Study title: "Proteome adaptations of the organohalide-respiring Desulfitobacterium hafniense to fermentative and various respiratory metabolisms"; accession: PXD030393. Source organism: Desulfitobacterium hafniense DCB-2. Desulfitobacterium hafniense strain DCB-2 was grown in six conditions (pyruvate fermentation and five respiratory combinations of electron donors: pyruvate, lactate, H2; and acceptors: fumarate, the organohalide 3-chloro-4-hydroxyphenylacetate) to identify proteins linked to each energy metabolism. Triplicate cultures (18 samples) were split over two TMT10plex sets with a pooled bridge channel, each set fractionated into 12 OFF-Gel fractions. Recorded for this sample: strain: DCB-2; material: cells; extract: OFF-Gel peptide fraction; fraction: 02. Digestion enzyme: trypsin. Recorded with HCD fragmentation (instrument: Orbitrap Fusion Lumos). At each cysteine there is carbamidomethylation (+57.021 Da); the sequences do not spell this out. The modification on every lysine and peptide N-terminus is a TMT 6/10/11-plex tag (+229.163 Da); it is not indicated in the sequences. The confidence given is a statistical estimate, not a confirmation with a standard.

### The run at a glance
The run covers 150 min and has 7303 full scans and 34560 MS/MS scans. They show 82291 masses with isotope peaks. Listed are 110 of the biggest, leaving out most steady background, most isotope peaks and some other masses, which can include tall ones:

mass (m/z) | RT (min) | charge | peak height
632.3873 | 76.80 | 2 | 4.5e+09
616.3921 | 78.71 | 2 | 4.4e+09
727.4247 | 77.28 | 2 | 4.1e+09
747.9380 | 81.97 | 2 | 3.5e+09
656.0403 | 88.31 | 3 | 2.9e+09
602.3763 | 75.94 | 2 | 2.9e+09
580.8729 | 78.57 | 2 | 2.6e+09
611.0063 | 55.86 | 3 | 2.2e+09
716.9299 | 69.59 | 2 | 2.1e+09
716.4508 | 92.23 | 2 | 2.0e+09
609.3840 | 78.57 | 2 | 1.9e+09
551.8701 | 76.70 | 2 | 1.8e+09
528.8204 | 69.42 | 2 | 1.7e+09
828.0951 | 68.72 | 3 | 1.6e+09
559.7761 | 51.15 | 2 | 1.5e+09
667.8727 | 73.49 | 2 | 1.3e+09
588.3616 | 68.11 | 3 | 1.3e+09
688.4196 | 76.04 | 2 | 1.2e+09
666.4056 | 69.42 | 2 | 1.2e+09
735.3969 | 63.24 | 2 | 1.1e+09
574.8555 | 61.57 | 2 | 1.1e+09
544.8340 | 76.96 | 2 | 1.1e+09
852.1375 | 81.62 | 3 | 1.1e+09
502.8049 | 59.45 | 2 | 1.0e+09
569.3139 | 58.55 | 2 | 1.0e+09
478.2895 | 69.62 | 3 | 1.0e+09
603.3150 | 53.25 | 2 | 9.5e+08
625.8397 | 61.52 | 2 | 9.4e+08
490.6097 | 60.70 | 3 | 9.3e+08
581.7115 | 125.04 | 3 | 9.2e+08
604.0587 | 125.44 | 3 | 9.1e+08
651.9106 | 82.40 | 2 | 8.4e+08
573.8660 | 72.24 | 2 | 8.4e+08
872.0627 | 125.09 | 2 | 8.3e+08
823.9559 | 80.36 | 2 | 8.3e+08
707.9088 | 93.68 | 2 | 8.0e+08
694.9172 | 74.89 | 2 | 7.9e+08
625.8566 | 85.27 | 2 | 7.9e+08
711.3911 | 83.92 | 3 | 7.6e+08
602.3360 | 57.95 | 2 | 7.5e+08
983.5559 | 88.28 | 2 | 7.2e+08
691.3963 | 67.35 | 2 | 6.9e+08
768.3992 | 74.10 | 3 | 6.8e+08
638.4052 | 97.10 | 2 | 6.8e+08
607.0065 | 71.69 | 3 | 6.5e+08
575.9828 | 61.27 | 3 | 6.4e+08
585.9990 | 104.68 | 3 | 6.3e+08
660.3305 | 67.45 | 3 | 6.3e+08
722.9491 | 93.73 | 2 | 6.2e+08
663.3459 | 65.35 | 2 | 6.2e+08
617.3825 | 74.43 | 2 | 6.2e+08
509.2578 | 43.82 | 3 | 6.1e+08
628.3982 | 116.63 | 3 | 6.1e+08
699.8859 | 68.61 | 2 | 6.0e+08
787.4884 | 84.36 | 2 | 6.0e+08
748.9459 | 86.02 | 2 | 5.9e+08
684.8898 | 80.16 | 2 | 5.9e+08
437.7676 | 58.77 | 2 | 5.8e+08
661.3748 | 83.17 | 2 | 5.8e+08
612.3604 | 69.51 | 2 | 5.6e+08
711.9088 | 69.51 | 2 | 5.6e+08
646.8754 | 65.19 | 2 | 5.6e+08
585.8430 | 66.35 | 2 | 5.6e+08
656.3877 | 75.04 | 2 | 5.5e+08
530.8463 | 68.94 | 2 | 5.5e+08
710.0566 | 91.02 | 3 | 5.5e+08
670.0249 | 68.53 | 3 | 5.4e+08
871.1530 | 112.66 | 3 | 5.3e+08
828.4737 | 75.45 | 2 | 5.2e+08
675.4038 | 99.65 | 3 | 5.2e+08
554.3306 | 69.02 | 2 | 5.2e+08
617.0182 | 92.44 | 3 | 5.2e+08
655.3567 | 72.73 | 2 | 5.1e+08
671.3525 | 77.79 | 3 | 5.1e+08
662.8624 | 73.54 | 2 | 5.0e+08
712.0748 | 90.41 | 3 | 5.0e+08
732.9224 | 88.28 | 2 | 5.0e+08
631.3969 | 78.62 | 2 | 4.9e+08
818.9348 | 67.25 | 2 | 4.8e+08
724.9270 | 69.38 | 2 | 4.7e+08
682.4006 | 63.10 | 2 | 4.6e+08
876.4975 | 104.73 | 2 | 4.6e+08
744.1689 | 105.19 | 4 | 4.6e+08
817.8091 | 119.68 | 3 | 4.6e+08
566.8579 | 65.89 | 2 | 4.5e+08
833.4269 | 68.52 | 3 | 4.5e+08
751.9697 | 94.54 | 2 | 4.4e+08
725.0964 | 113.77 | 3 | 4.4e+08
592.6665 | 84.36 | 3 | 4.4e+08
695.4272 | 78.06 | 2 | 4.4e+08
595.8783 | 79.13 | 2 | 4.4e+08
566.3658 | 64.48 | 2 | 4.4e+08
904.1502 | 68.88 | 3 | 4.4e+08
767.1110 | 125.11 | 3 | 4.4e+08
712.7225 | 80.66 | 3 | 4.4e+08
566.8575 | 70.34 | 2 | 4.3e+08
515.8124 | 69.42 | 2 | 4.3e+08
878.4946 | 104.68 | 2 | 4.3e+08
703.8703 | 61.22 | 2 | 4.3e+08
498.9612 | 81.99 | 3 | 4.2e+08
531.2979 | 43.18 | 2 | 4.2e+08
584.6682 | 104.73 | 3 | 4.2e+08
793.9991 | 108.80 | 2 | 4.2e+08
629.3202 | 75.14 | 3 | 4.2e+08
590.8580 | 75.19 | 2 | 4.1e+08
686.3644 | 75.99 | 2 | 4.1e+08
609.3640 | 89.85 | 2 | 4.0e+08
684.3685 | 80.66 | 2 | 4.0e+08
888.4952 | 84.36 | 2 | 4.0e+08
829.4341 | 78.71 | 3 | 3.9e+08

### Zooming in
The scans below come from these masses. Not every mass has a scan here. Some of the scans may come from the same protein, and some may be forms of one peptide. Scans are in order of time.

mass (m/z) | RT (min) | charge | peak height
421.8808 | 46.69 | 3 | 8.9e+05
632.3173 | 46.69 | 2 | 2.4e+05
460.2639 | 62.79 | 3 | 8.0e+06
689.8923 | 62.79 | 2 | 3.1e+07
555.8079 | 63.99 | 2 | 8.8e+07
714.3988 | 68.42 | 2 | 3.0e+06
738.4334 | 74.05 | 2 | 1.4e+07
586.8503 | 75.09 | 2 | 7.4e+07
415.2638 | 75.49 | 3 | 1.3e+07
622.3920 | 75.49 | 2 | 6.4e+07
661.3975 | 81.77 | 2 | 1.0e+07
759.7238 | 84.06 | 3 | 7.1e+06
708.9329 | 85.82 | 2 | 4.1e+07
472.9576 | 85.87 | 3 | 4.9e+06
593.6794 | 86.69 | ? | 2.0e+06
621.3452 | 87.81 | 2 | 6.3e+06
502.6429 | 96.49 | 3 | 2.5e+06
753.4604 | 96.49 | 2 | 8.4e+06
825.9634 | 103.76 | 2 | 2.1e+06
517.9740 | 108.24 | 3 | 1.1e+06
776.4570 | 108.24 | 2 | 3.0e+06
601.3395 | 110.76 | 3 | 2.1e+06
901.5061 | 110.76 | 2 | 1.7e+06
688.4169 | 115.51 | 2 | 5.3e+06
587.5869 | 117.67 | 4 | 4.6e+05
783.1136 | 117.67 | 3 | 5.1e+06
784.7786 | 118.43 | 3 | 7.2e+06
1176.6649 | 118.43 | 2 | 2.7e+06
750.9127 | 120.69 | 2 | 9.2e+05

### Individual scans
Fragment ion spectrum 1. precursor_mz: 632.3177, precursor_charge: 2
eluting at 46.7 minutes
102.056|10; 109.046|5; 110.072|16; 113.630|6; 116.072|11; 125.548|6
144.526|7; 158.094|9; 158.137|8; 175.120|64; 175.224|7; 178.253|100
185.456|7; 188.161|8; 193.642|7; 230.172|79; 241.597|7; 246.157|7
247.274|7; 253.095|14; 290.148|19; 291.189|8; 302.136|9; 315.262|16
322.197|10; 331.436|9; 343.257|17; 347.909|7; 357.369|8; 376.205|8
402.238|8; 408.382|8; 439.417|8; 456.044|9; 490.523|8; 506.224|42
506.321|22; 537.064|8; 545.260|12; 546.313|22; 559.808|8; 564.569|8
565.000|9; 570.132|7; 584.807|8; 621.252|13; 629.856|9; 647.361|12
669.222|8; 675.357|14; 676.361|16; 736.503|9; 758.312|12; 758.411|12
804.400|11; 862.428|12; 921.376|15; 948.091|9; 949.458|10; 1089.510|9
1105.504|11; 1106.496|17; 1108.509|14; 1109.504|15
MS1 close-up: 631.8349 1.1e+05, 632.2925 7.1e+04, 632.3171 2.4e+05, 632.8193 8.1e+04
Peak annotations: y1 +R at 175.120, y2 +D at 290.148, y4 +SE at 506.224, y5 +D at 621.252, y6 +H at 758.312, y7 +Y at 921.376, b1 +I at 343.257, b2 +Y at 506.321, b4 +HD at 758.411, b7 +SED at 1089.510, b7 2+ at 545.260, y1-NH3 at 158.094, a1 at 315.262, immonium E at 102.056, immonium H at 110.072, tag ion at 230.172
Ranked matches:
1. IYHDSEDR (prob. 99%)

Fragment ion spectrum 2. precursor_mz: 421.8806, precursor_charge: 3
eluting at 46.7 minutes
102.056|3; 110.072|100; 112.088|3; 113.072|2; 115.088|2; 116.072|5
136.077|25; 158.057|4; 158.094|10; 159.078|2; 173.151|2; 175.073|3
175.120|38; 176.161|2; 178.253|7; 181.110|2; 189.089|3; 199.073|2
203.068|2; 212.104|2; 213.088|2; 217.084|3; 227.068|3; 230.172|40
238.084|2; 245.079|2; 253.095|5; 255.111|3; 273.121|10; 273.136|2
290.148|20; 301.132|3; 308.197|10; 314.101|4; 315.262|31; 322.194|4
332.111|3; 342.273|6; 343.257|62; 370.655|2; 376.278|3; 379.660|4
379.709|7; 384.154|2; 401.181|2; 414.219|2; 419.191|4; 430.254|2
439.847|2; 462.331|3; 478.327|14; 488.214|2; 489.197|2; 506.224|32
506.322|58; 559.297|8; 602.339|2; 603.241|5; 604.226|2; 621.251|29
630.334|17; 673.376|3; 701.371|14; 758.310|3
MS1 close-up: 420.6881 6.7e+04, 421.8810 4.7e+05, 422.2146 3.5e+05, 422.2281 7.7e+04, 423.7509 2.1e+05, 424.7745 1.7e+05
Same neutral mass as scan 1, at another charge and at about the same time. Shared peaks include that scan's b1, b2, y1, y2, y4, y5 and y6.
Peak annotations: y1 +R at 175.120, y2 +D at 290.148, y3 +E at 419.191, y4 +S at 506.224, y5 +D at 621.251, y6 +H at 758.310, y6 2+ at 379.660, b1 +I at 343.257, b2 +Y at 506.322, b3 2+ +H at 322.194, b4 2+ +D at 379.709, y1-NH3 at 158.094, y2-NH3 at 273.121, y3-H2O at 401.181, y4-H2O at 488.214, y4-NH3 at 489.197, y5-H2O at 603.241, y5-NH3 at 604.226, y6-H2O 2+ at 370.655, b5-H2O 2+ at 414.219, a1 at 315.262, a2 at 478.327, int. DS-CO at 175.073, int. SE-CO at 189.089, int. SE-H2O at 199.073, int. DS at 203.068, int. SE at 217.084, int. ED-H2O at 227.068, int. ED at 245.079, int. HD at 253.095, int. YH-CO at 273.136, int. YH at 301.132, int. DSE-H2O at 314.101, int. DSE at 332.111, immonium E at 102.056, immonium H at 110.072, immonium R-NH3 at 112.088, immonium Y at 136.077, tag ion at 230.172
Ranked matches:
1. IYHDSEDR (prob. 99%)

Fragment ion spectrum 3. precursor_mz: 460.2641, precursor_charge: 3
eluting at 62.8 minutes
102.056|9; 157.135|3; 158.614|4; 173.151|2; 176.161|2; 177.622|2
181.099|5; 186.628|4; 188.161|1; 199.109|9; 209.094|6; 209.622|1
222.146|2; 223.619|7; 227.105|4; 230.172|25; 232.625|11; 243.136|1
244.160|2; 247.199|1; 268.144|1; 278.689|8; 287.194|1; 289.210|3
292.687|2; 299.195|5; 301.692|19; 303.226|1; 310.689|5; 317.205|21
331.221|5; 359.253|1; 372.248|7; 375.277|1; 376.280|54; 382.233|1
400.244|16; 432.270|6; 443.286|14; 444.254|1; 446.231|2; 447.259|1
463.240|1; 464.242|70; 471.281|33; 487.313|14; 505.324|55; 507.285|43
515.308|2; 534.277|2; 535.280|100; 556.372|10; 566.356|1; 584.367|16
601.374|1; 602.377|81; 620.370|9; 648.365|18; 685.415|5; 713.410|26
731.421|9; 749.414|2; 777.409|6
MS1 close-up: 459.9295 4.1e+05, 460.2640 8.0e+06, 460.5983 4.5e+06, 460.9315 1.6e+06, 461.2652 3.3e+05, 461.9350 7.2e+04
Peak annotations: y1 +K at 376.280, y2 +E at 505.324, y3 +P at 602.377, y3 2+ at 301.692, y4 +E at 731.421, b1 +S at 317.205, b2 +M(ox) at 464.242, b3 +A at 535.280, b4 +I at 648.365, b5 +E at 777.409, y1-NH3 at 359.253, y2-H2O at 487.313, y2-H2O 2+ at 244.160, y3-H2O at 584.367, y3-H2O 2+ at 292.687, y4-H2O at 713.410, b2-CH4SO at 400.244, b2-H2O at 446.231, b3-CH4SO at 471.281, a1 at 289.210, a3 at 507.285, a4 at 620.370, a5 at 749.414, int. EP-CO at 199.109, int. EP-H2O at 209.094, int. EP at 227.105, int. IE at 243.136, immonium E at 102.056, tag ion at 230.172
Ranked matches:
1. SM(ox)AIEPEK (prob. 99%)

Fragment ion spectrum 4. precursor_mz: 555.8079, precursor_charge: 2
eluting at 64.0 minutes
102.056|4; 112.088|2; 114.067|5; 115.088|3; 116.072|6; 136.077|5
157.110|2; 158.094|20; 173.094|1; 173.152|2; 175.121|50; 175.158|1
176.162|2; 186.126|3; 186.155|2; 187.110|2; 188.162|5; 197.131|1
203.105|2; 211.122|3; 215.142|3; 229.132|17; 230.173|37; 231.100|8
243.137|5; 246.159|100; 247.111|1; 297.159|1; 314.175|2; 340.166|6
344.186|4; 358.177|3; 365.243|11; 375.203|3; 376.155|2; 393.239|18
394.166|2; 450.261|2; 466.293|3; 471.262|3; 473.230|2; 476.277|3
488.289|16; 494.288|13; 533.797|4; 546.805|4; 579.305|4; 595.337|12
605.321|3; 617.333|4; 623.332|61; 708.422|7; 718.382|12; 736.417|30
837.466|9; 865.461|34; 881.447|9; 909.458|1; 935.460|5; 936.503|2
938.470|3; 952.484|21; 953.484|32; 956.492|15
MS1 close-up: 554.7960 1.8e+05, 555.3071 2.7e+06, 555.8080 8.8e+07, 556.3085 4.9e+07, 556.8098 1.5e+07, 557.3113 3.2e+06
Peak annotations: y1 +R at 175.121, y2 +A at 246.159, y3 +E at 375.203, y4 +L at 488.289, y5 +E at 617.333, y6 +T at 718.382, b1 +Y at 393.239, b2 +T at 494.288, b3 +E at 623.332, b4 +L at 736.417, b5 +E at 865.461, b6 +A at 936.503, y1-H2O at 157.110, y1-NH3 at 158.094, y2-NH3 at 229.132, y3-NH3 at 358.177, y4-NH3 at 471.262, b2-H2O at 476.277, b3-H2O at 605.321, a1 at 365.243, a2 at 466.293, a3 at 595.337, a4 at 708.422, a5 at 837.466, precursor-H2O 2+ at 546.805, int. TE-CO at 203.105, int. EL-CO at 215.142, int. TE at 231.100, int. EL at 243.137, int. LEA at 314.175, int. TEL at 344.186, int. TELE at 473.230, immonium E at 102.056, immonium R-NH3 at 112.088, immonium Y at 136.077, tag ion at 230.173
Ranked matches:
1. YTELEAR (prob. 99%)

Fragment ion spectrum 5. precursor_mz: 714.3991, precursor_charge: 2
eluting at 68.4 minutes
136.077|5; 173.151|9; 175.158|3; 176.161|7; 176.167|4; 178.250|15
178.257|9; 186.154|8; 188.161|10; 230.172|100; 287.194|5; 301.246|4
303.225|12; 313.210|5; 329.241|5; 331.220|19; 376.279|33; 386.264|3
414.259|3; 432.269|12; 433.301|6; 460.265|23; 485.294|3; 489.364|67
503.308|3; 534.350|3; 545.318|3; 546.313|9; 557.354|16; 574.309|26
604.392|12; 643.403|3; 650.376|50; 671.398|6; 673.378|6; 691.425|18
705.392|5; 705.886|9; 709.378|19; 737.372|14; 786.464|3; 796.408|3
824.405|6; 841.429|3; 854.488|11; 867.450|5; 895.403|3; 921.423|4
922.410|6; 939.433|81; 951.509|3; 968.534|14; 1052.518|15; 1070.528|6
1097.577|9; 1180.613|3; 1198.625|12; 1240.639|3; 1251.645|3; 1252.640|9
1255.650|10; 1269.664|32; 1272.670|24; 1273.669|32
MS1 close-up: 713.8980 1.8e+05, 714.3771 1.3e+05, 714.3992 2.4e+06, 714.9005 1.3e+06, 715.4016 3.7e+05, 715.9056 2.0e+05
Peak annotations: y1 +K at 376.279, y2 +L at 489.364, y3 +D at 604.392, y4 +S at 691.425, y5 +Y at 854.488, y6 +N at 968.534, y7 +E at 1097.577, b1 +T at 331.220, b2 +E at 460.265, b3 +N at 574.309, b4 +Y at 737.372, b5 +S at 824.405, b6 +D at 939.433, b7 +L at 1052.518, y6-NH3 at 951.509, b6-H2O at 921.423, b6-NH3 at 922.410, a1 at 303.225, a2 at 432.269, a3 at 546.313, a4 at 709.378, a5 at 796.408, precursor-H2O 2+ at 705.392, precursor-NH3 2+ at 705.886, immonium Y at 136.077, tag ion at 230.172
Ranked matches:
1. TENYSDLK (prob. 99%)

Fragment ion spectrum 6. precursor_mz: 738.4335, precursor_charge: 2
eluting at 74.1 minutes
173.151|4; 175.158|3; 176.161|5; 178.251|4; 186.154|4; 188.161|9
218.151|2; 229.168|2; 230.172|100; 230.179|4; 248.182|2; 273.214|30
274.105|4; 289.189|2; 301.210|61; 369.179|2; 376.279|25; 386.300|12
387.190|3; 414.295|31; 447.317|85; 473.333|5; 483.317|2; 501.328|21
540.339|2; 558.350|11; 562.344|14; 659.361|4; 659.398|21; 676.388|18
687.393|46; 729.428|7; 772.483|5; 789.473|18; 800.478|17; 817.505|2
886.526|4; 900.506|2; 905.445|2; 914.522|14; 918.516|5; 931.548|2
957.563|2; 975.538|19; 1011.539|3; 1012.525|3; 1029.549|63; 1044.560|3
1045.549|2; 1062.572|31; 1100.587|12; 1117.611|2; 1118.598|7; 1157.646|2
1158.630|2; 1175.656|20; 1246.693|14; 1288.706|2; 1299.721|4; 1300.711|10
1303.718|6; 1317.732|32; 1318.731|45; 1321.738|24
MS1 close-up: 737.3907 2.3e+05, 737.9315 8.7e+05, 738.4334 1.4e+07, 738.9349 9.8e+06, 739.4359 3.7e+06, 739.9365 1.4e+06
Peak annotations: y1 +K at 376.279, y2 +A at 447.317, y3 +D at 562.344, y4 +N at 676.388, y5 +L at 789.473, y6 +E at 918.516, y7 +G at 975.538, y8 +S at 1062.572, y9 +L at 1175.656, b1 +A at 301.210, b2 +L at 414.295, b3 +S at 501.328, b4 +G at 558.350, b5 +E at 687.393, b6 +L at 800.478, b7 +N at 914.522, b8 +D at 1029.549, b9 +A at 1100.587, y4-NH3 at 659.361, y6-H2O at 900.506, y8-H2O at 1044.560, y8-NH3 at 1045.549, y9-H2O at 1157.646, y9-NH3 at 1158.630, b3-H2O at 483.317, b4-H2O at 540.339, b8-H2O at 1011.539, b8-NH3 at 1012.525, a1 at 273.214, a2 at 386.300, a3 at 473.333, a5 at 659.398, a6 at 772.483, a7 at 886.526, precursor-H2O 2+ at 729.428, int. SGE at 274.105, int. LSGE at 387.190, tag ion at 230.172
Ranked matches:
1. ALSGELNDAK (prob. 99%)

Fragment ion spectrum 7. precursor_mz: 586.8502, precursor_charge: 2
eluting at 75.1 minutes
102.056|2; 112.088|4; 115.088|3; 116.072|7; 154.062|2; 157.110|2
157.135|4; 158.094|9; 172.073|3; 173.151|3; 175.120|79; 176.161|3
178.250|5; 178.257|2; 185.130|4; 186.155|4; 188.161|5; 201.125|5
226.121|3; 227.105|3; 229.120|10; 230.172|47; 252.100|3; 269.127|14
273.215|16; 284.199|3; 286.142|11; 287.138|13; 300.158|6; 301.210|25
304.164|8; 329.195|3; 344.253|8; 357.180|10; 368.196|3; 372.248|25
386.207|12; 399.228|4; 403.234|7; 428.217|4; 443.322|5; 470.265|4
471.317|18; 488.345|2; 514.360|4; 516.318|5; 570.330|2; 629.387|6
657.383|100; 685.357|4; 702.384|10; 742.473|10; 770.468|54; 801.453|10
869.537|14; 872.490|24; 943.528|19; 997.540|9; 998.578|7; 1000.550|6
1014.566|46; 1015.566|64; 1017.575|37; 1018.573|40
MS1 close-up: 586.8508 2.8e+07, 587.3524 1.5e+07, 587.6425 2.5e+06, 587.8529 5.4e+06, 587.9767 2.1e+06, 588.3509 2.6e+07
Peak annotations: y1 +R at 175.120, y2 +E at 304.164, y3 +V at 403.234, y4 +I at 516.318, y6 +DA at 702.384, y7 +V at 801.453, y8 +A at 872.490, b1 +A at 301.210, b2 +A at 372.248, b3 +V at 471.317, b5 +DA at 657.383, b6 +I at 770.468, b7 +V at 869.537, b8 +E at 998.578, y1-H2O at 157.110, y1-NH3 at 158.094, y2-NH3 at 287.138, y3-NH3 at 386.207, y5-NH3 at 570.330, y6-NH3 at 685.357, a1 at 273.215, a2 at 344.253, a3 at 443.322, a5 at 629.387, a6 at 742.473, int. AI-CO at 157.135, int. AI at 185.130, int. VE-CO at 201.125, int. VE at 229.120, int. AIV at 284.199, int. AVD at 286.142, int. DAI at 300.158, int. AVDA at 357.180, int. VDAI at 399.228, immonium E at 102.056, immonium R-NH3 at 112.088, tag ion at 230.172
Ranked matches:
1. AAVDAIVER (prob. 99%)

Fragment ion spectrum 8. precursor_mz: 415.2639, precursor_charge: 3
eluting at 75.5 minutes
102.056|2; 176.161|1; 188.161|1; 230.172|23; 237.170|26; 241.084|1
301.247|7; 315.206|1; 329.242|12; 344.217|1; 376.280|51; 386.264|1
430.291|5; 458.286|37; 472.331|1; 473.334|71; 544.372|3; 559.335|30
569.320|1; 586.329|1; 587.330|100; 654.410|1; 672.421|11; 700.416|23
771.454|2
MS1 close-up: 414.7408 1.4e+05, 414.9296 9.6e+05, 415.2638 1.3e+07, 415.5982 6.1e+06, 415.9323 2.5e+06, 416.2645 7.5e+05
Peak annotations: y1 +K at 376.280, y2 +P at 473.334, y2 2+ at 237.170, y3 +A at 544.372, b1 +V at 329.242, b2 +E at 458.286, b3 +E at 587.330, b4 +L at 700.416, b5 +A at 771.454, b3-H2O at 569.320, a1 at 301.247, a2 at 430.291, a3 at 559.335, a4 at 672.421, immonium E at 102.056, tag ion at 230.172
Ranked matches:
1. VEELAPK (prob. 99%)

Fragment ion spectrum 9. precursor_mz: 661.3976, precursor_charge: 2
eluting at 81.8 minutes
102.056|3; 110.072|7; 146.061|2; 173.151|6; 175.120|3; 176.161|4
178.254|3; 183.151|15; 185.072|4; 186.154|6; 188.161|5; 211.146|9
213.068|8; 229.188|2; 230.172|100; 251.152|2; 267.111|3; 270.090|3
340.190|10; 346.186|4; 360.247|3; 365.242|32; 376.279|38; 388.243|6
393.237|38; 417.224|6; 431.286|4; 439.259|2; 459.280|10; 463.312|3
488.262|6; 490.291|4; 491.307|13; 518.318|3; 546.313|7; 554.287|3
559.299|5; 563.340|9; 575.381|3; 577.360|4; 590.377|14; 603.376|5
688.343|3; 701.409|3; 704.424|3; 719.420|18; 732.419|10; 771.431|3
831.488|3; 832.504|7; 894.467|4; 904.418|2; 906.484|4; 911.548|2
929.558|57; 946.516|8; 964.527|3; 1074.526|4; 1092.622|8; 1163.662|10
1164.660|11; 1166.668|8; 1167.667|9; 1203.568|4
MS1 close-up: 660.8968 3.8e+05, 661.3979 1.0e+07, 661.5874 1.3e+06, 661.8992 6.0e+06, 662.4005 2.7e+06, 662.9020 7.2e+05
Peak annotations: y1 +K at 376.279, y2 +D at 491.307, y3 +V at 590.377, y4 +E at 719.420, y5 +I at 832.504, y6 +P at 929.558, b1 +Y at 393.237, b2 +P at 490.291, b3 +I at 603.376, b4 +E at 732.419, b5 +V at 831.488, b6 +D at 946.516, y4-H2O at 701.409, y6-H2O at 911.548, a1 at 365.242, a3 at 575.381, a4 at 704.424, int. PI-CO at 183.151, int. PI at 211.146, int. PIE at 340.190, int. PIEV at 439.259, int. PIEVD at 554.287, immonium E at 102.056, tag ion at 230.172
Ranked matches:
1. YPIEVDK (prob. 99%)

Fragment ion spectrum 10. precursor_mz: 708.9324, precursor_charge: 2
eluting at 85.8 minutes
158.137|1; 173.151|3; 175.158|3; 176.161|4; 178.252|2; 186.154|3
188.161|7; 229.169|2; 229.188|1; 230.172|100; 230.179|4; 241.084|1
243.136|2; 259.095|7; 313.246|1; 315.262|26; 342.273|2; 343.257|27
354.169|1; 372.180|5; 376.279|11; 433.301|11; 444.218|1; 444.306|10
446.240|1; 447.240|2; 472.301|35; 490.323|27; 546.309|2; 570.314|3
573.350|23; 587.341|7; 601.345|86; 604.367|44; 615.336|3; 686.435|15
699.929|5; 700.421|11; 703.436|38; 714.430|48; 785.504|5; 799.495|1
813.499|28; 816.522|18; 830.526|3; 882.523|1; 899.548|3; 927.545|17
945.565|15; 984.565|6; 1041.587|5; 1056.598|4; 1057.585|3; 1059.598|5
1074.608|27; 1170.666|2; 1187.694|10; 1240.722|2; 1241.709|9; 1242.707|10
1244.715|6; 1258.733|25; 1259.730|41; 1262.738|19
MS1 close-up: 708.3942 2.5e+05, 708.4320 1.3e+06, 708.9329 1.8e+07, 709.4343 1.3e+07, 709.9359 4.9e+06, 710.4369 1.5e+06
Peak annotations: y1 +K at 376.279, y2 +G at 433.301, y3 +G at 490.323, y4 +N at 604.367, y5 +V at 703.436, y6 +I at 816.522, y7 +E at 945.565, y8 +E at 1074.608, b1 +I at 343.257, b2 +E at 472.301, b3 +E at 601.345, b4 +I at 714.430, b5 +V at 813.499, b6 +N at 927.545, b7 +G at 984.565, b8 +G at 1041.587, y4-NH3 at 587.341, y6-NH3 at 799.495, y8-H2O at 1056.598, y8-NH3 at 1057.585, a1 at 315.262, a2 at 444.306, a3 at 573.350, a4 at 686.435, a5 at 785.504, a6 at 899.548, precursor-H2O 2+ at 699.929, precursor-NH3 2+ at 700.421, int. EE-H2O at 241.084, int. EI at 243.136, int. EE at 259.095, int. EEI-H2O at 354.169, int. EEI at 372.180, tag ion at 230.172
Ranked matches:
1. IEEIVNGGK (prob. 99%)

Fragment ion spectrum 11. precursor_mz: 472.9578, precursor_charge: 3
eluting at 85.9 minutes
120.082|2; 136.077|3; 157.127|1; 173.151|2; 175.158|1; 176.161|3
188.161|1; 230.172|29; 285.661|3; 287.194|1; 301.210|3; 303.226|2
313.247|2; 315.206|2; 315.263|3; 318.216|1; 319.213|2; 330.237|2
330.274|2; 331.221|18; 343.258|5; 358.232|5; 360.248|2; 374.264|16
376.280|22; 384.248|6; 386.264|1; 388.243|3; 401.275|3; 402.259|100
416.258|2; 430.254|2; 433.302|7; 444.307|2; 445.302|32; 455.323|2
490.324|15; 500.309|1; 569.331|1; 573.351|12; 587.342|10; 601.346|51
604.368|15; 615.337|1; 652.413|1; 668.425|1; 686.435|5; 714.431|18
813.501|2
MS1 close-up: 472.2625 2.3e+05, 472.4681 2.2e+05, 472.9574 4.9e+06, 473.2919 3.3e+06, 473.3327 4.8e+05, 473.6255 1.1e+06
Same neutral mass as scan 10, in a different charge state and at about the same time. Recurring here: that scan's b1, b3, b4, b5, y1, y2, y3 and y4.
Peak annotations: y1 +K at 376.280, y2 +G at 433.302, y3 +G at 490.324, y4 +N at 604.368, b1 +I at 343.258, b3 +EE at 601.346, b4 +I at 714.431, b5 +V at 813.501, y4-NH3 at 587.342, a1 at 315.263, a2 at 444.307, a3 at 573.351, a4 at 686.435, tag ion at 230.172
Ranked matches:
1. IEEIVNGGK (prob. 99%)

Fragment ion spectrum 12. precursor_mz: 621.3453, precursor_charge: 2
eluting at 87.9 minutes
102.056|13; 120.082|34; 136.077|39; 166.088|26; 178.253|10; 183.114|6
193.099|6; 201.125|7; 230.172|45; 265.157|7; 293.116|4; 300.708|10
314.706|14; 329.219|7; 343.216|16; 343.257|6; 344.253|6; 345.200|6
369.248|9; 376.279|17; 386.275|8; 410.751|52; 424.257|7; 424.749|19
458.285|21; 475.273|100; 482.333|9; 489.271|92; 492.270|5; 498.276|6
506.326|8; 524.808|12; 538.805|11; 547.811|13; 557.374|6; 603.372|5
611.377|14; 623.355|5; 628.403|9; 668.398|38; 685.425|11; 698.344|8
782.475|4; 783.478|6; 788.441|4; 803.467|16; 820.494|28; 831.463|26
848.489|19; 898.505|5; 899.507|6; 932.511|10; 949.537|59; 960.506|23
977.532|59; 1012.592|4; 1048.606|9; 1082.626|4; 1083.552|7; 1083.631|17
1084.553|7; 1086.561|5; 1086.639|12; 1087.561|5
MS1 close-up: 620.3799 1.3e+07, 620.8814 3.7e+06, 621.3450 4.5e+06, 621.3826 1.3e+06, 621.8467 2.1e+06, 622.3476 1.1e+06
Peak annotations: y1 +F at 166.088, y2 +V at 265.157, b1 +R at 386.275, b3 +LE at 628.403, b4 +G at 685.425, b4 2+ at 343.216, b5 +Y at 848.489, b5 2+ at 424.749, b6 +E at 977.532, b6 2+ at 489.271, b7 2+ +V at 538.805, b2-NH3 at 482.333, b3-NH3 at 611.377, b4-NH3 at 668.398, b5-NH3 at 831.463, b6-NH3 at 960.506, a5 at 820.494, a6 at 949.537, int. YE at 293.116, immonium E at 102.056, immonium F at 120.082, immonium Y at 136.077, tag ion at 230.172
Ranked matches:
1. RLEGYEVF (prob. 99%)

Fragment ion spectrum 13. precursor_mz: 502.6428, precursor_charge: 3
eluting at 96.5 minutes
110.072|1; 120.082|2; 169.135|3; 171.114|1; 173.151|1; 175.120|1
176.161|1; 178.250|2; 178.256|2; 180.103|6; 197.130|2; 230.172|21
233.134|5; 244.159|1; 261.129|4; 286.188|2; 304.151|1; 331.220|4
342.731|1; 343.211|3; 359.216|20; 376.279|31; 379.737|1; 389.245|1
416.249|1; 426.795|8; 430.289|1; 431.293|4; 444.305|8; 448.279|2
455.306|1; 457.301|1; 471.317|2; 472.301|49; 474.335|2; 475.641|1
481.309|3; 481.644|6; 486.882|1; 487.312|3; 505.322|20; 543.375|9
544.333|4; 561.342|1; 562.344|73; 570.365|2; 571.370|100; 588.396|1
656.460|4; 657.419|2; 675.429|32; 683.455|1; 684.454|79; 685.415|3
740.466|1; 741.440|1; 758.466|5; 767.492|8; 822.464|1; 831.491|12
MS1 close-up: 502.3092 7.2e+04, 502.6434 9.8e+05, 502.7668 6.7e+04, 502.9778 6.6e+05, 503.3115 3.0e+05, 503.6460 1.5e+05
Peak annotations: y1 +K at 376.279, y2 +E at 505.322, y3 +G at 562.344, y4 +L at 675.429, y5 +M(ox) at 822.464, b1 +E at 359.216, b2 +I at 472.301, b3 +V at 571.370, b4 +L at 684.454, b5 +M(ox) at 831.491, y2-H2O at 487.312, y2-H2O 2+ at 244.159, y3-H2O at 544.333, y4-H2O at 657.419, y5-CH4SO at 758.466, b5-CH4SO at 767.492, a1 at 331.220, a2 at 444.305, a3 at 543.375, a4 at 656.460, precursor-CH4SO 3+ at 481.309, int. LG at 171.114, int. LM(ox)-CO at 233.134, int. LM(ox) at 261.129, tag ion at 230.172
Ranked matches:
1. EIVLM(ox)LGEK (prob. 99%)

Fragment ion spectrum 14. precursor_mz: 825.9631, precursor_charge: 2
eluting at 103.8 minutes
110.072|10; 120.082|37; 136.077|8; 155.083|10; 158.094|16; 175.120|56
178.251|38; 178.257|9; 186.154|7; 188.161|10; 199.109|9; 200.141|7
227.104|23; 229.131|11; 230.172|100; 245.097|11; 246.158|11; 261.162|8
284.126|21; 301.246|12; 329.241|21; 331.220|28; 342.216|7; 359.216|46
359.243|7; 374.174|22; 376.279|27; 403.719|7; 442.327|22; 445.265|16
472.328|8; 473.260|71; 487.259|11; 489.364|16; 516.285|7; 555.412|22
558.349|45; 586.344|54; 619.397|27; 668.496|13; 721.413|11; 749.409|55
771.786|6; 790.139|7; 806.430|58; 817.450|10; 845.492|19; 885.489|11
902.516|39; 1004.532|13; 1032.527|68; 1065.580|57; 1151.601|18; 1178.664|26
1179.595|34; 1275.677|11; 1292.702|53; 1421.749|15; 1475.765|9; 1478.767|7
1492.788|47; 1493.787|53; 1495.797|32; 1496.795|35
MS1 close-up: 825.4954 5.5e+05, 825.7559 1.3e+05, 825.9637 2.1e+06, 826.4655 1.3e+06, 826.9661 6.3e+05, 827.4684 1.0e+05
Peak annotations: y1 +R at 175.120, y2 +A at 246.158, y3 +L at 359.243, y4 +L at 472.328, y5 +F at 619.397, y7 +PE at 845.492, y8 +G at 902.516, y9 +Y at 1065.580, y10 +I at 1178.664, y11 +N at 1292.702, b1 +E at 359.216, b2 +N at 473.260, b3 +I at 586.344, b4 +Y at 749.409, b5 +G at 806.430, b7 +PE at 1032.527, b8 +F at 1179.595, y1-NH3 at 158.094, y2-NH3 at 229.131, y3-NH3 at 342.216, y8-NH3 at 885.489, y11-NH3 at 1275.677, a1 at 331.220, a2 at 445.265, a3 at 558.349, a4 at 721.413, a7 at 1004.532, a8 at 1151.601, precursor-NH3 2+ at 817.450, int. GP at 155.083, int. PE-CO at 199.109, int. PE at 227.104, int. FL at 261.162, int. GPE at 284.126, int. PEF at 374.174, int. PEFL at 487.259, immonium F at 120.082, immonium Y at 136.077, tag ion at 230.172
Ranked matches:
1. ENIYGPEFLLAR (prob. 99%)

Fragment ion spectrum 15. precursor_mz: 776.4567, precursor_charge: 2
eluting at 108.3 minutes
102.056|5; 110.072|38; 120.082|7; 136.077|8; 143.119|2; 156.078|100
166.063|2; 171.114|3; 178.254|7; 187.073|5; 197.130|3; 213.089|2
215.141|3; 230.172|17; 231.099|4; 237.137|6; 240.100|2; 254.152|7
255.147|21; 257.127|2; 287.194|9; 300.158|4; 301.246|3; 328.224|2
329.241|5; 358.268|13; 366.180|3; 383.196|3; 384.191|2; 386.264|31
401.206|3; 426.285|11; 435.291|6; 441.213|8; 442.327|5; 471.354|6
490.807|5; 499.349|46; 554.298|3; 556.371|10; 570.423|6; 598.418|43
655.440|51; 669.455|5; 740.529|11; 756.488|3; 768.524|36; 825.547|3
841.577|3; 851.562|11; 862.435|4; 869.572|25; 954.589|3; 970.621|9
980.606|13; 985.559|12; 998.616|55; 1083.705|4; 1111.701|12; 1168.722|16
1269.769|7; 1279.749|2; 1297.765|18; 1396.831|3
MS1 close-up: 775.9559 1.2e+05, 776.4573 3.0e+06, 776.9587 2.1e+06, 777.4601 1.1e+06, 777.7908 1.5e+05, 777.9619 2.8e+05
Peak annotations: y1 +H at 156.078, y2 +V at 255.147, y3 +E at 384.191, y4 +G at 441.213, y5 +I at 554.298, b1 +G at 287.194, b2 +V at 386.264, b3 +L at 499.349, b4 +V at 598.418, b5 +G at 655.440, b6 +L at 768.524, b7 +T at 869.572, b8 +E at 998.616, b9 +I at 1111.701, b10 +G at 1168.722, b11 +E at 1297.765, b12 +V at 1396.831, y2-H2O at 237.137, y3-H2O at 366.180, b7-H2O at 851.562, b8-H2O at 980.606, b11-H2O at 1279.749, a2 at 358.268, a3 at 471.354, a4 at 570.423, a6 at 740.529, a7 at 841.577, a8 at 970.621, a9 at 1083.705, a11 at 1269.769, int. GL-CO at 143.119, int. GL at 171.114, int. GE at 187.073, int. LT-H2O at 197.130, int. TE-H2O at 213.089, int. LT at 215.141, int. TE at 231.099, int. EIG at 300.158, int. GLTE at 401.206, immonium E at 102.056, immonium H at 110.072, tag ion at 230.172
Ranked matches:
1. GVLVGLTEIGEVH (prob. 99%)

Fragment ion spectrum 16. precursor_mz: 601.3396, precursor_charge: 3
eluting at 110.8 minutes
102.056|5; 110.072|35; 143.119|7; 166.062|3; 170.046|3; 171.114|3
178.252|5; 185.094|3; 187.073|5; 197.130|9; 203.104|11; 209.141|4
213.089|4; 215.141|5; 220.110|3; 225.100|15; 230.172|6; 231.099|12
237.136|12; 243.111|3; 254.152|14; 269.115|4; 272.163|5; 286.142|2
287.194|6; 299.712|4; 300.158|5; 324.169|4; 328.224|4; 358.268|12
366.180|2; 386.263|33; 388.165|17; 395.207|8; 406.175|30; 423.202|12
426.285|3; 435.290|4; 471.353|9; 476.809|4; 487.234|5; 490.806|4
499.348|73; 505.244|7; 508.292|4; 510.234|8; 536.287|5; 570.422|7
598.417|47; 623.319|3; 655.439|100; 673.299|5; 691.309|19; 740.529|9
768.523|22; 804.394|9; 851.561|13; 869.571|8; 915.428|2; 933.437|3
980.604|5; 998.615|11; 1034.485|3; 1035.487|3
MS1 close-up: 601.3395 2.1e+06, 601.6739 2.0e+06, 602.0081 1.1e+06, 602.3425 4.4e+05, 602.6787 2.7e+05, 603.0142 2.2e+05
Against scan 15, the neutral mass is about 250.10 Da heavier. Shared peaks include scan 15's b1, b2, b3, b4, b5, b6, b7 and b8. Moved by the same mass: that scan's y1 to 406.175 (y3 here), y2 to 505.244 (y4 here), y4 to 691.309 (y6 here), y5 to 804.394 (y7 here).
Peak annotations: y2 +SY at 269.115, y3 +H at 406.175, y4 +V at 505.244, y6 +GE at 691.309, y7 +I at 804.394, y8 +E at 933.437, y9 +T at 1034.485, b1 +G at 287.194, b2 +V at 386.263, b3 +L at 499.348, b4 +V at 598.417, b5 +G at 655.439, b6 +L at 768.523, b7 +T at 869.571, b8 +E at 998.615, y3-H2O at 388.165, y4-H2O at 487.234, y6-H2O at 673.299, y8-H2O at 915.428, b7-H2O at 851.561, b8-H2O at 980.604, a2 at 358.268, a3 at 471.353, a4 at 570.422, a6 at 740.529, int. GL-CO at 143.119, int. GL at 171.114, int. GE at 187.073, int. LT-H2O at 197.130, int. TE-CO at 203.104, int. VH-CO at 209.141, int. TE-H2O at 213.089, int. LT at 215.141, int. HS at 225.100, int. TE at 231.099, int. VH at 237.136, int. GLT-H2O at 254.152, int. GLT at 272.163, int. GEV at 286.142, int. EIG at 300.158, int. VHS at 324.169, int. EVH at 366.180, int. GEVH at 423.202, immonium E at 102.056, immonium H at 110.072, tag ion at 230.172, y9 isotope at 1035.487
Ranked matches:
1. GVLVGLTEIGEVHSY (prob. 99%)

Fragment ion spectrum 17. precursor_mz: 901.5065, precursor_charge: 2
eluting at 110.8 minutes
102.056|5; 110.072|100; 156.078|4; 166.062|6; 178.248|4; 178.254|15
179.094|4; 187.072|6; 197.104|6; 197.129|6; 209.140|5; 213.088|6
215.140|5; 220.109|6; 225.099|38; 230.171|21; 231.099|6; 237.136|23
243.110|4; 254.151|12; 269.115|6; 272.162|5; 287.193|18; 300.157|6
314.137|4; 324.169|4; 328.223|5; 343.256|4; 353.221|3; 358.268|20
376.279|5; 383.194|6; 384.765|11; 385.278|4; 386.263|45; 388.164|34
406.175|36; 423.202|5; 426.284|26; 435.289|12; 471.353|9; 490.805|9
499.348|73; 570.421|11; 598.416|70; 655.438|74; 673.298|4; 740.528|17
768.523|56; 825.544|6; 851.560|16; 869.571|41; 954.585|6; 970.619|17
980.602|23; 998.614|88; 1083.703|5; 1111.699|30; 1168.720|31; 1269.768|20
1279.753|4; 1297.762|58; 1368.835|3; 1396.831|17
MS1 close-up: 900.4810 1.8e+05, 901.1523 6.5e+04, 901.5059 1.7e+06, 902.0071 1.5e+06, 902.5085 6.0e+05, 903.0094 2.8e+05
Same neutral mass as scan 16, at another charge and at about the same time. Recurring here: that scan's b3, b4, b5, b6, b7, b8, y2 and y3.
Peak annotations: y2 +SY at 269.115, y3 +H at 406.175, b1 +G at 287.193, b2 +V at 386.263, b3 +L at 499.348, b4 +V at 598.416, b5 +G at 655.438, b6 +L at 768.523, b7 +T at 869.571, b8 +E at 998.614, b9 +I at 1111.699, b10 +G at 1168.720, b11 +E at 1297.762, b12 +V at 1396.831, y3-H2O at 388.164, y6-H2O at 673.298, b7-H2O at 851.560, b8-H2O at 980.602, b11-H2O at 1279.753, a2 at 358.268, a3 at 471.353, a4 at 570.421, a6 at 740.528, a8 at 970.619, a9 at 1083.703, a11 at 1269.768, a12 at 1368.835, int. GE at 187.072, int. HS-CO at 197.104, int. LT-H2O at 197.129, int. VH-CO at 209.140, int. TE-H2O at 213.088, int. LT at 215.140, int. HS at 225.099, int. TE at 231.099, int. VH at 237.136, int. GLT-H2O at 254.151, int. GLT at 272.162, int. EIG at 300.157, int. VHS at 324.169, int. GEVH at 423.202, immonium E at 102.056, immonium H at 110.072, tag ion at 230.171
Ranked matches:
1. GVLVGLTEIGEVHSY (prob. 99%)

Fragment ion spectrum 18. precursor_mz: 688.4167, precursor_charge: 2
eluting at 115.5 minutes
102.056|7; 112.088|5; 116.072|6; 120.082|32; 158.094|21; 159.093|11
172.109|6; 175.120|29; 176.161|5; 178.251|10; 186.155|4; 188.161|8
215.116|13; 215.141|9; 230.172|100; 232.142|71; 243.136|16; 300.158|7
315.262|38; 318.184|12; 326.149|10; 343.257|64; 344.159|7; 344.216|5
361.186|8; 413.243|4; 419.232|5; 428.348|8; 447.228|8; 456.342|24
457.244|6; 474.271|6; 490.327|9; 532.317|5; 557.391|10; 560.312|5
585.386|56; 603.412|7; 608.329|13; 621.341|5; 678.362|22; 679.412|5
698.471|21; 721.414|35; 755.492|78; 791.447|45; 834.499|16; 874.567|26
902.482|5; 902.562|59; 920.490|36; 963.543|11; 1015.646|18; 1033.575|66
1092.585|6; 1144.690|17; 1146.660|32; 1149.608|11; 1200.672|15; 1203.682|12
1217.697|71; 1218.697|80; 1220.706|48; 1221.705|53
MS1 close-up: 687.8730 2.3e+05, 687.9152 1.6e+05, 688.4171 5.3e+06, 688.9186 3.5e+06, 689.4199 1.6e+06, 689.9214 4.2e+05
Peak annotations: y1 +R at 175.120, y2 +G at 232.142, y3 +E at 361.186, y4 +L at 474.271, y5 +F at 621.341, y6 +G at 678.362, y7 +L at 791.447, y8 +E at 920.490, y9 +I at 1033.575, b1 +L at 343.257, b2 +I at 456.342, b3 +E at 585.386, b4 +L at 698.471, b5 +G at 755.492, b6 +F at 902.562, b7 +L at 1015.646, b8 +E at 1144.690, y1-NH3 at 158.094, y2-NH3 at 215.116, y3-NH3 at 344.159, y4-NH3 at 457.244, y8-H2O at 902.482, a1 at 315.262, a2 at 428.348, a3 at 557.391, a6 at 874.567, precursor-H2O 2+ at 679.412, int. IE-CO at 215.141, int. IE at 243.136, int. ELG at 300.158, int. LGF at 318.184, int. IELG at 413.243, int. ELGF at 447.228, immonium E at 102.056, immonium R-NH3 at 112.088, immonium F at 120.082, tag ion at 230.172
Ranked matches:
1. LIELGFLEGR (prob. 99%)

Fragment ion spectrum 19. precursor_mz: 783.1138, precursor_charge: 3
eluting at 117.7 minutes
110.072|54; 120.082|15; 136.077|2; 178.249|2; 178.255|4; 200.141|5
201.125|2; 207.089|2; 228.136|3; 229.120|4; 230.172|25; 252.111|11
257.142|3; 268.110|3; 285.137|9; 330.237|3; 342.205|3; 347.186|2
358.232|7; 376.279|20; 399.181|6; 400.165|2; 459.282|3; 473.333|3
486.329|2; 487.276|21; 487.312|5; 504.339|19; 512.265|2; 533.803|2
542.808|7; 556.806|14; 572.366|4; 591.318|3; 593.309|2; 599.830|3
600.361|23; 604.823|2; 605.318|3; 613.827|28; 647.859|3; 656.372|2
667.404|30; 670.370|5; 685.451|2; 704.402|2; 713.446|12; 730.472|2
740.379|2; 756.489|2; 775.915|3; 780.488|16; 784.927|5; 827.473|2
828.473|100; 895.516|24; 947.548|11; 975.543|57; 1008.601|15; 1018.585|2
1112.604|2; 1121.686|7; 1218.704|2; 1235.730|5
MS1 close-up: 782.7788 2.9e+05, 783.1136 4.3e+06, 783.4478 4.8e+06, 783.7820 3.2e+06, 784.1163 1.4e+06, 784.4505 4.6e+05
Peak annotations: y1 +K at 376.279, y2 +Q at 504.339, y3 +Y at 667.404, y4 +I at 780.488, y5 +D at 895.516, y6 +L at 1008.601, y7 +L at 1121.686, y8 +N at 1235.730, b1 +Q at 358.232, b2 +E at 487.276, b3 +L at 600.361, b4 +I at 713.446, b5 +D at 828.473, b6 +F at 975.543, b7 +H at 1112.604, b7 2+ at 556.806, b8 2+ +N at 613.827, b9 2+ +L at 670.370, y2-H2O at 486.329, y2-NH3 at 487.312, y8-NH3 at 1218.704, b8-H2O 2+ at 604.823, b8-NH3 2+ at 605.318, b11-NH3 2+ at 775.915, a1 at 330.237, a2 at 459.282, a3 at 572.366, a4 at 685.451, a6 at 947.548, int. NL-CO at 200.141, int. ID-CO at 201.125, int. NL at 228.136, int. ID at 229.120, int. HN at 252.111, int. FH-CO at 257.142, int. FH at 285.137, int. LID at 342.205, int. FHN at 399.181, int. DFH at 400.165, int. FHNL at 512.265, immonium H at 110.072, immonium F at 120.082, immonium Y at 136.077, tag ion at 230.172
Ranked matches:
1. QELIDFHNLLDIYQK (prob. 99%)

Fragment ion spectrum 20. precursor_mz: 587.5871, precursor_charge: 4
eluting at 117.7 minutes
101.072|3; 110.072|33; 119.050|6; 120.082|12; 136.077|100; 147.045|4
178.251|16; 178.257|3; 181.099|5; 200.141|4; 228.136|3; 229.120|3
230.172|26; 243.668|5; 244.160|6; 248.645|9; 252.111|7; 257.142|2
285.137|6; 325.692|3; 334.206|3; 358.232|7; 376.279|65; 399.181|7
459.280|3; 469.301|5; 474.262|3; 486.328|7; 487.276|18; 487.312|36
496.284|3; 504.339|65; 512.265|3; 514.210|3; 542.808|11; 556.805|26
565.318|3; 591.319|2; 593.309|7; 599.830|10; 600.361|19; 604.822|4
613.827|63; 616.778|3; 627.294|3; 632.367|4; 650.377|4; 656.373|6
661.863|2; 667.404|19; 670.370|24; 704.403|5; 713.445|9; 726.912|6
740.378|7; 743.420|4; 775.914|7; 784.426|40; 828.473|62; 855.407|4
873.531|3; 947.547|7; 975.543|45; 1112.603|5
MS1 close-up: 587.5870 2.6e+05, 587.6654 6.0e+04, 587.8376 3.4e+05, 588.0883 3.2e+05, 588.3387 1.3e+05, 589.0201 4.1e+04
Same neutral mass as scan 19, in a different charge state and at about the same time. Shared peaks include that scan's b6, b7, b7 2+, b8 2+, b9 2+, y1, y2 and y3.
Peak annotations: y1 +K at 376.279, y2 +Q at 504.339, y3 +Y at 667.404, y3 2+ at 334.206, b1 +Q at 358.232, b2 +E at 487.276, b3 +L at 600.361, b4 +I at 713.445, b5 +D at 828.473, b6 +F at 975.543, b7 +H at 1112.603, b7 2+ at 556.805, b8 2+ +N at 613.827, b9 2+ +L at 670.370, b10 2+ +L at 726.912, b11 2+ +D at 784.426, y2-H2O at 486.328, y2-NH3 at 487.312, y2-NH3 2+ at 244.160, y3-NH3 at 650.377, y3-NH3 2+ at 325.692, b8-H2O 2+ at 604.822, b9-NH3 2+ at 661.863, b11-NH3 2+ at 775.914, a2 at 459.280, a6 at 947.547, int. NL-CO at 200.141, int. NL at 228.136, int. ID at 229.120, int. HN at 252.111, int. FH-CO at 257.142, int. FH at 285.137, int. FHN at 399.181, int. FHNL at 512.265, int. DFHN at 514.210, immonium Q at 101.072, immonium H at 110.072, immonium F at 120.082, immonium Y at 136.077, tag ion at 230.172
Ranked matches:
1. QELIDFHNLLDIYQK (prob. 99%)

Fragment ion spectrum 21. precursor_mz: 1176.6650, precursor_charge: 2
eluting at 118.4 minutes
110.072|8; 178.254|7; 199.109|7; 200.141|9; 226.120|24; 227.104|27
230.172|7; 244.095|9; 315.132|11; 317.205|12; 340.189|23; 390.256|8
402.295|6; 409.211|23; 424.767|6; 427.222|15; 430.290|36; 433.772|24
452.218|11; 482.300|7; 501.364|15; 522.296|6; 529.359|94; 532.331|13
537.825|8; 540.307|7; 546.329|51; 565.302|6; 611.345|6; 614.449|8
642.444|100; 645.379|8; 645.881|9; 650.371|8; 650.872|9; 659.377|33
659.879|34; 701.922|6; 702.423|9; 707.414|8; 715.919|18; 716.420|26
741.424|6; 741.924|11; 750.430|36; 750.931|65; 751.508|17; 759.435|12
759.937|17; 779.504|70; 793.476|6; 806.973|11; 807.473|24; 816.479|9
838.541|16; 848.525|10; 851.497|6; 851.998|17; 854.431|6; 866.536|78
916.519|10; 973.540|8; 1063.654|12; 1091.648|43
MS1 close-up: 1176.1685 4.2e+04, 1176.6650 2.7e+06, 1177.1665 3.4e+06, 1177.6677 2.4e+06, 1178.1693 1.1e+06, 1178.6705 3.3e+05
Peak annotations: y4 at 522.296, b1 +S at 317.205, b2 +L at 430.290, b3 +V at 529.359, b4 +I at 642.444, b5 +H at 779.504, b6 +S at 866.536, b8 +PQ at 1091.648, b10 2+ +PE at 659.377, b11 2+ +L at 715.919, b12 2+ +S at 759.435, b14 2+ +LA at 851.497, b6-H2O at 848.525, b10-H2O 2+ at 650.371, b12-H2O 2+ at 750.430, b13-H2O 2+ at 806.973, a2 at 402.295, a3 at 501.364, a4 at 614.449, a5 at 751.508, a6 at 838.541, a8 at 1063.654, int. PE-CO at 199.109, int. PQ at 226.120, int. PE at 227.104, int. EN at 244.095, int. AEN at 315.132, int. PEL at 340.189, int. PELS at 427.222, int. PQPE at 452.218, int. PELSL at 540.307, int. PQPEL at 565.302, int. PELSLA at 611.345, immonium H at 110.072, tag ion at 230.172, b10-H2O 2+ isotope at 650.872, b10 2+ isotope at 659.879, b11 2+ isotope at 716.420, b12-H2O 2+ isotope at 750.931, b12 2+ isotope at 759.937
Ranked matches:
1. SLVIHSPQPELSLAENILY (prob. 99%)

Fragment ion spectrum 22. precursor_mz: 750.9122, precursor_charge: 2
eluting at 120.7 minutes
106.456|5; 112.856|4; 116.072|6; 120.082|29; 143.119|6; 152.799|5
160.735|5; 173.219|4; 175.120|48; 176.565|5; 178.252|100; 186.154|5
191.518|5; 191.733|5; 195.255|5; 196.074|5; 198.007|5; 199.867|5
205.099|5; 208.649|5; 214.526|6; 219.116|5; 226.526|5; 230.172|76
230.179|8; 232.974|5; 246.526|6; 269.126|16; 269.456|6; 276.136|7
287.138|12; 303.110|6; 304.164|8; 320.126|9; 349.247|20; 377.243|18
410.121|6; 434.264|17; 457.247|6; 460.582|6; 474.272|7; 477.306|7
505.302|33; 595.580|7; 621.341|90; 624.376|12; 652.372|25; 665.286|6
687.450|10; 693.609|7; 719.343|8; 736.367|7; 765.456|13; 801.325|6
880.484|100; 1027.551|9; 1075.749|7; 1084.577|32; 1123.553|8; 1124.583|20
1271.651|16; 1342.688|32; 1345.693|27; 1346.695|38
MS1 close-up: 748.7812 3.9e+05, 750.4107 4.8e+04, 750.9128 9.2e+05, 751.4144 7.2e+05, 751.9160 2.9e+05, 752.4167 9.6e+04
Peak annotations: y1 +R at 175.120, y2 +E at 304.164, y4 +GL at 474.272, y5 +F at 621.341, y6 +D at 736.367, y10 at 1124.583, b1 +F at 377.243, b2 +G at 434.264, b3 +A at 505.302, b4 +F at 652.372, b5 +L at 765.456, b6 +D at 880.484, b7 +F at 1027.551, b8 +G at 1084.577, y2-NH3 at 287.138, y4-NH3 at 457.247, y6-NH3 at 719.343, a1 at 349.247, a3 at 477.306, a4 at 624.376, int. FG at 205.099, int. AF at 219.116, int. GAF at 276.136, int. DFG at 320.126, immonium F at 120.082, tag ion at 230.172
Ranked matches:
1. FGAFLDFGLER (prob. 99%)

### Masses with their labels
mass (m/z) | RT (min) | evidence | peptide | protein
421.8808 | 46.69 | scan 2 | IYHDSEDR | RNA binding S1 domain protein (B8FYK3)
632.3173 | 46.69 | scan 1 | IYHDSEDR | RNA binding S1 domain protein (B8FYK3)
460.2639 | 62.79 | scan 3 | SM(ox)AIEPEK | Nitrogen regulatory protein P-II (B8G0Y8)
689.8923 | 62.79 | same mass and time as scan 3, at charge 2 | SM(ox)AIEPEK | Nitrogen regulatory protein P-II (B8G0Y8)
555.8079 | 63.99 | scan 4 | YTELEAR | Citrate synthase (B8FY79)
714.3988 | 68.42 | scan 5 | TENYSDLK | RNA binding S1 domain protein (B8FYK3)
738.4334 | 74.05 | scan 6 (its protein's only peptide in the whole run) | ALSGELNDAK | NUDIX hydrolase (B8FQ21) (rests on one peptide)
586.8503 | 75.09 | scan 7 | AAVDAIVER | apt
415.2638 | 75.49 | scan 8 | VEELAPK | Citrate synthase (B8FY79)
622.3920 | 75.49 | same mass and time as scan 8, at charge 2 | VEELAPK | Citrate synthase (B8FY79)
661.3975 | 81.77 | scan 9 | YPIEVDK | RNA binding S1 domain protein (B8FYK3)
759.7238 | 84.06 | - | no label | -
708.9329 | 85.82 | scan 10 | IEEIVNGGK | Citrate synthase (B8FY79)
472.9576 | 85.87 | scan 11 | IEEIVNGGK | Citrate synthase (B8FY79)
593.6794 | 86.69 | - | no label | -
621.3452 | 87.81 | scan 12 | RLEGYEVF | apt
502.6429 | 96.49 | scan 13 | EIVLM(ox)LGEK | Nitrogen regulatory protein P-II (B8G0Y8)
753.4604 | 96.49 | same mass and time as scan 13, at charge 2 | EIVLM(ox)LGEK | Nitrogen regulatory protein P-II (B8G0Y8)
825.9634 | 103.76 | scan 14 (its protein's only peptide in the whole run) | ENIYGPEFLLAR | AAA ATPase central domain protein (B8FWH2) (rests on one peptide)
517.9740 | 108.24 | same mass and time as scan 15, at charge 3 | GVLVGLTEIGEVH | Citrate synthase (B8FY79)
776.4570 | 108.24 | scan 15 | GVLVGLTEIGEVH | Citrate synthase (B8FY79)
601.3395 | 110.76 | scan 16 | GVLVGLTEIGEVHSY | Citrate synthase (B8FY79)
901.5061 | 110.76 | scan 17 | GVLVGLTEIGEVHSY | Citrate synthase (B8FY79)
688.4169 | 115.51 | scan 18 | LIELGFLEGR | apt
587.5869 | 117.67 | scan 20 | QELIDFHNLLDIYQK | Citrate synthase (B8FY79)
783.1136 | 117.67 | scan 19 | QELIDFHNLLDIYQK | Citrate synthase (B8FY79)
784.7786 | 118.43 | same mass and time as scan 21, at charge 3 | SLVIHSPQPELSLAENILY | Citrate synthase (B8FY79)
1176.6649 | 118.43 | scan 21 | SLVIHSPQPELSLAENILY | Citrate synthase (B8FY79)
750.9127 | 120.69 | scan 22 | FGAFLDFGLER | RNA binding S1 domain protein (B8FYK3)

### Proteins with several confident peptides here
- Scans 1, 2, 5, 9 and 22: 4 peptides of RNA binding S1 domain protein (Dhaf_2903, B8FYK3). These scans cover residues 54-61, 87-97, 108-114 and 178-185 of its 278 residues.
- Scans 3 and 13: 2 peptides of Nitrogen regulatory protein P-II (Dhaf_1144, B8G0Y8). These scans cover residues 62-70 and 168-175 of its 221 residues.
- Scans 4, 8, 10, 11, 15, 16, 17, 19, 20 and 21: 7 peptides of Citrate synthase (Dhaf_0903, B8FY79). These scans cover residues 48-62, 114-128, 202-220, 228-234, 369-375 and 426-434 of its 455 residues.
- Scans 7, 12 and 18: 3 peptides of Adenine phosphoribosyltransferase (apt, B8FQU0). These scans cover residues 35-43, 147-156 and 158-165 of its 170 residues.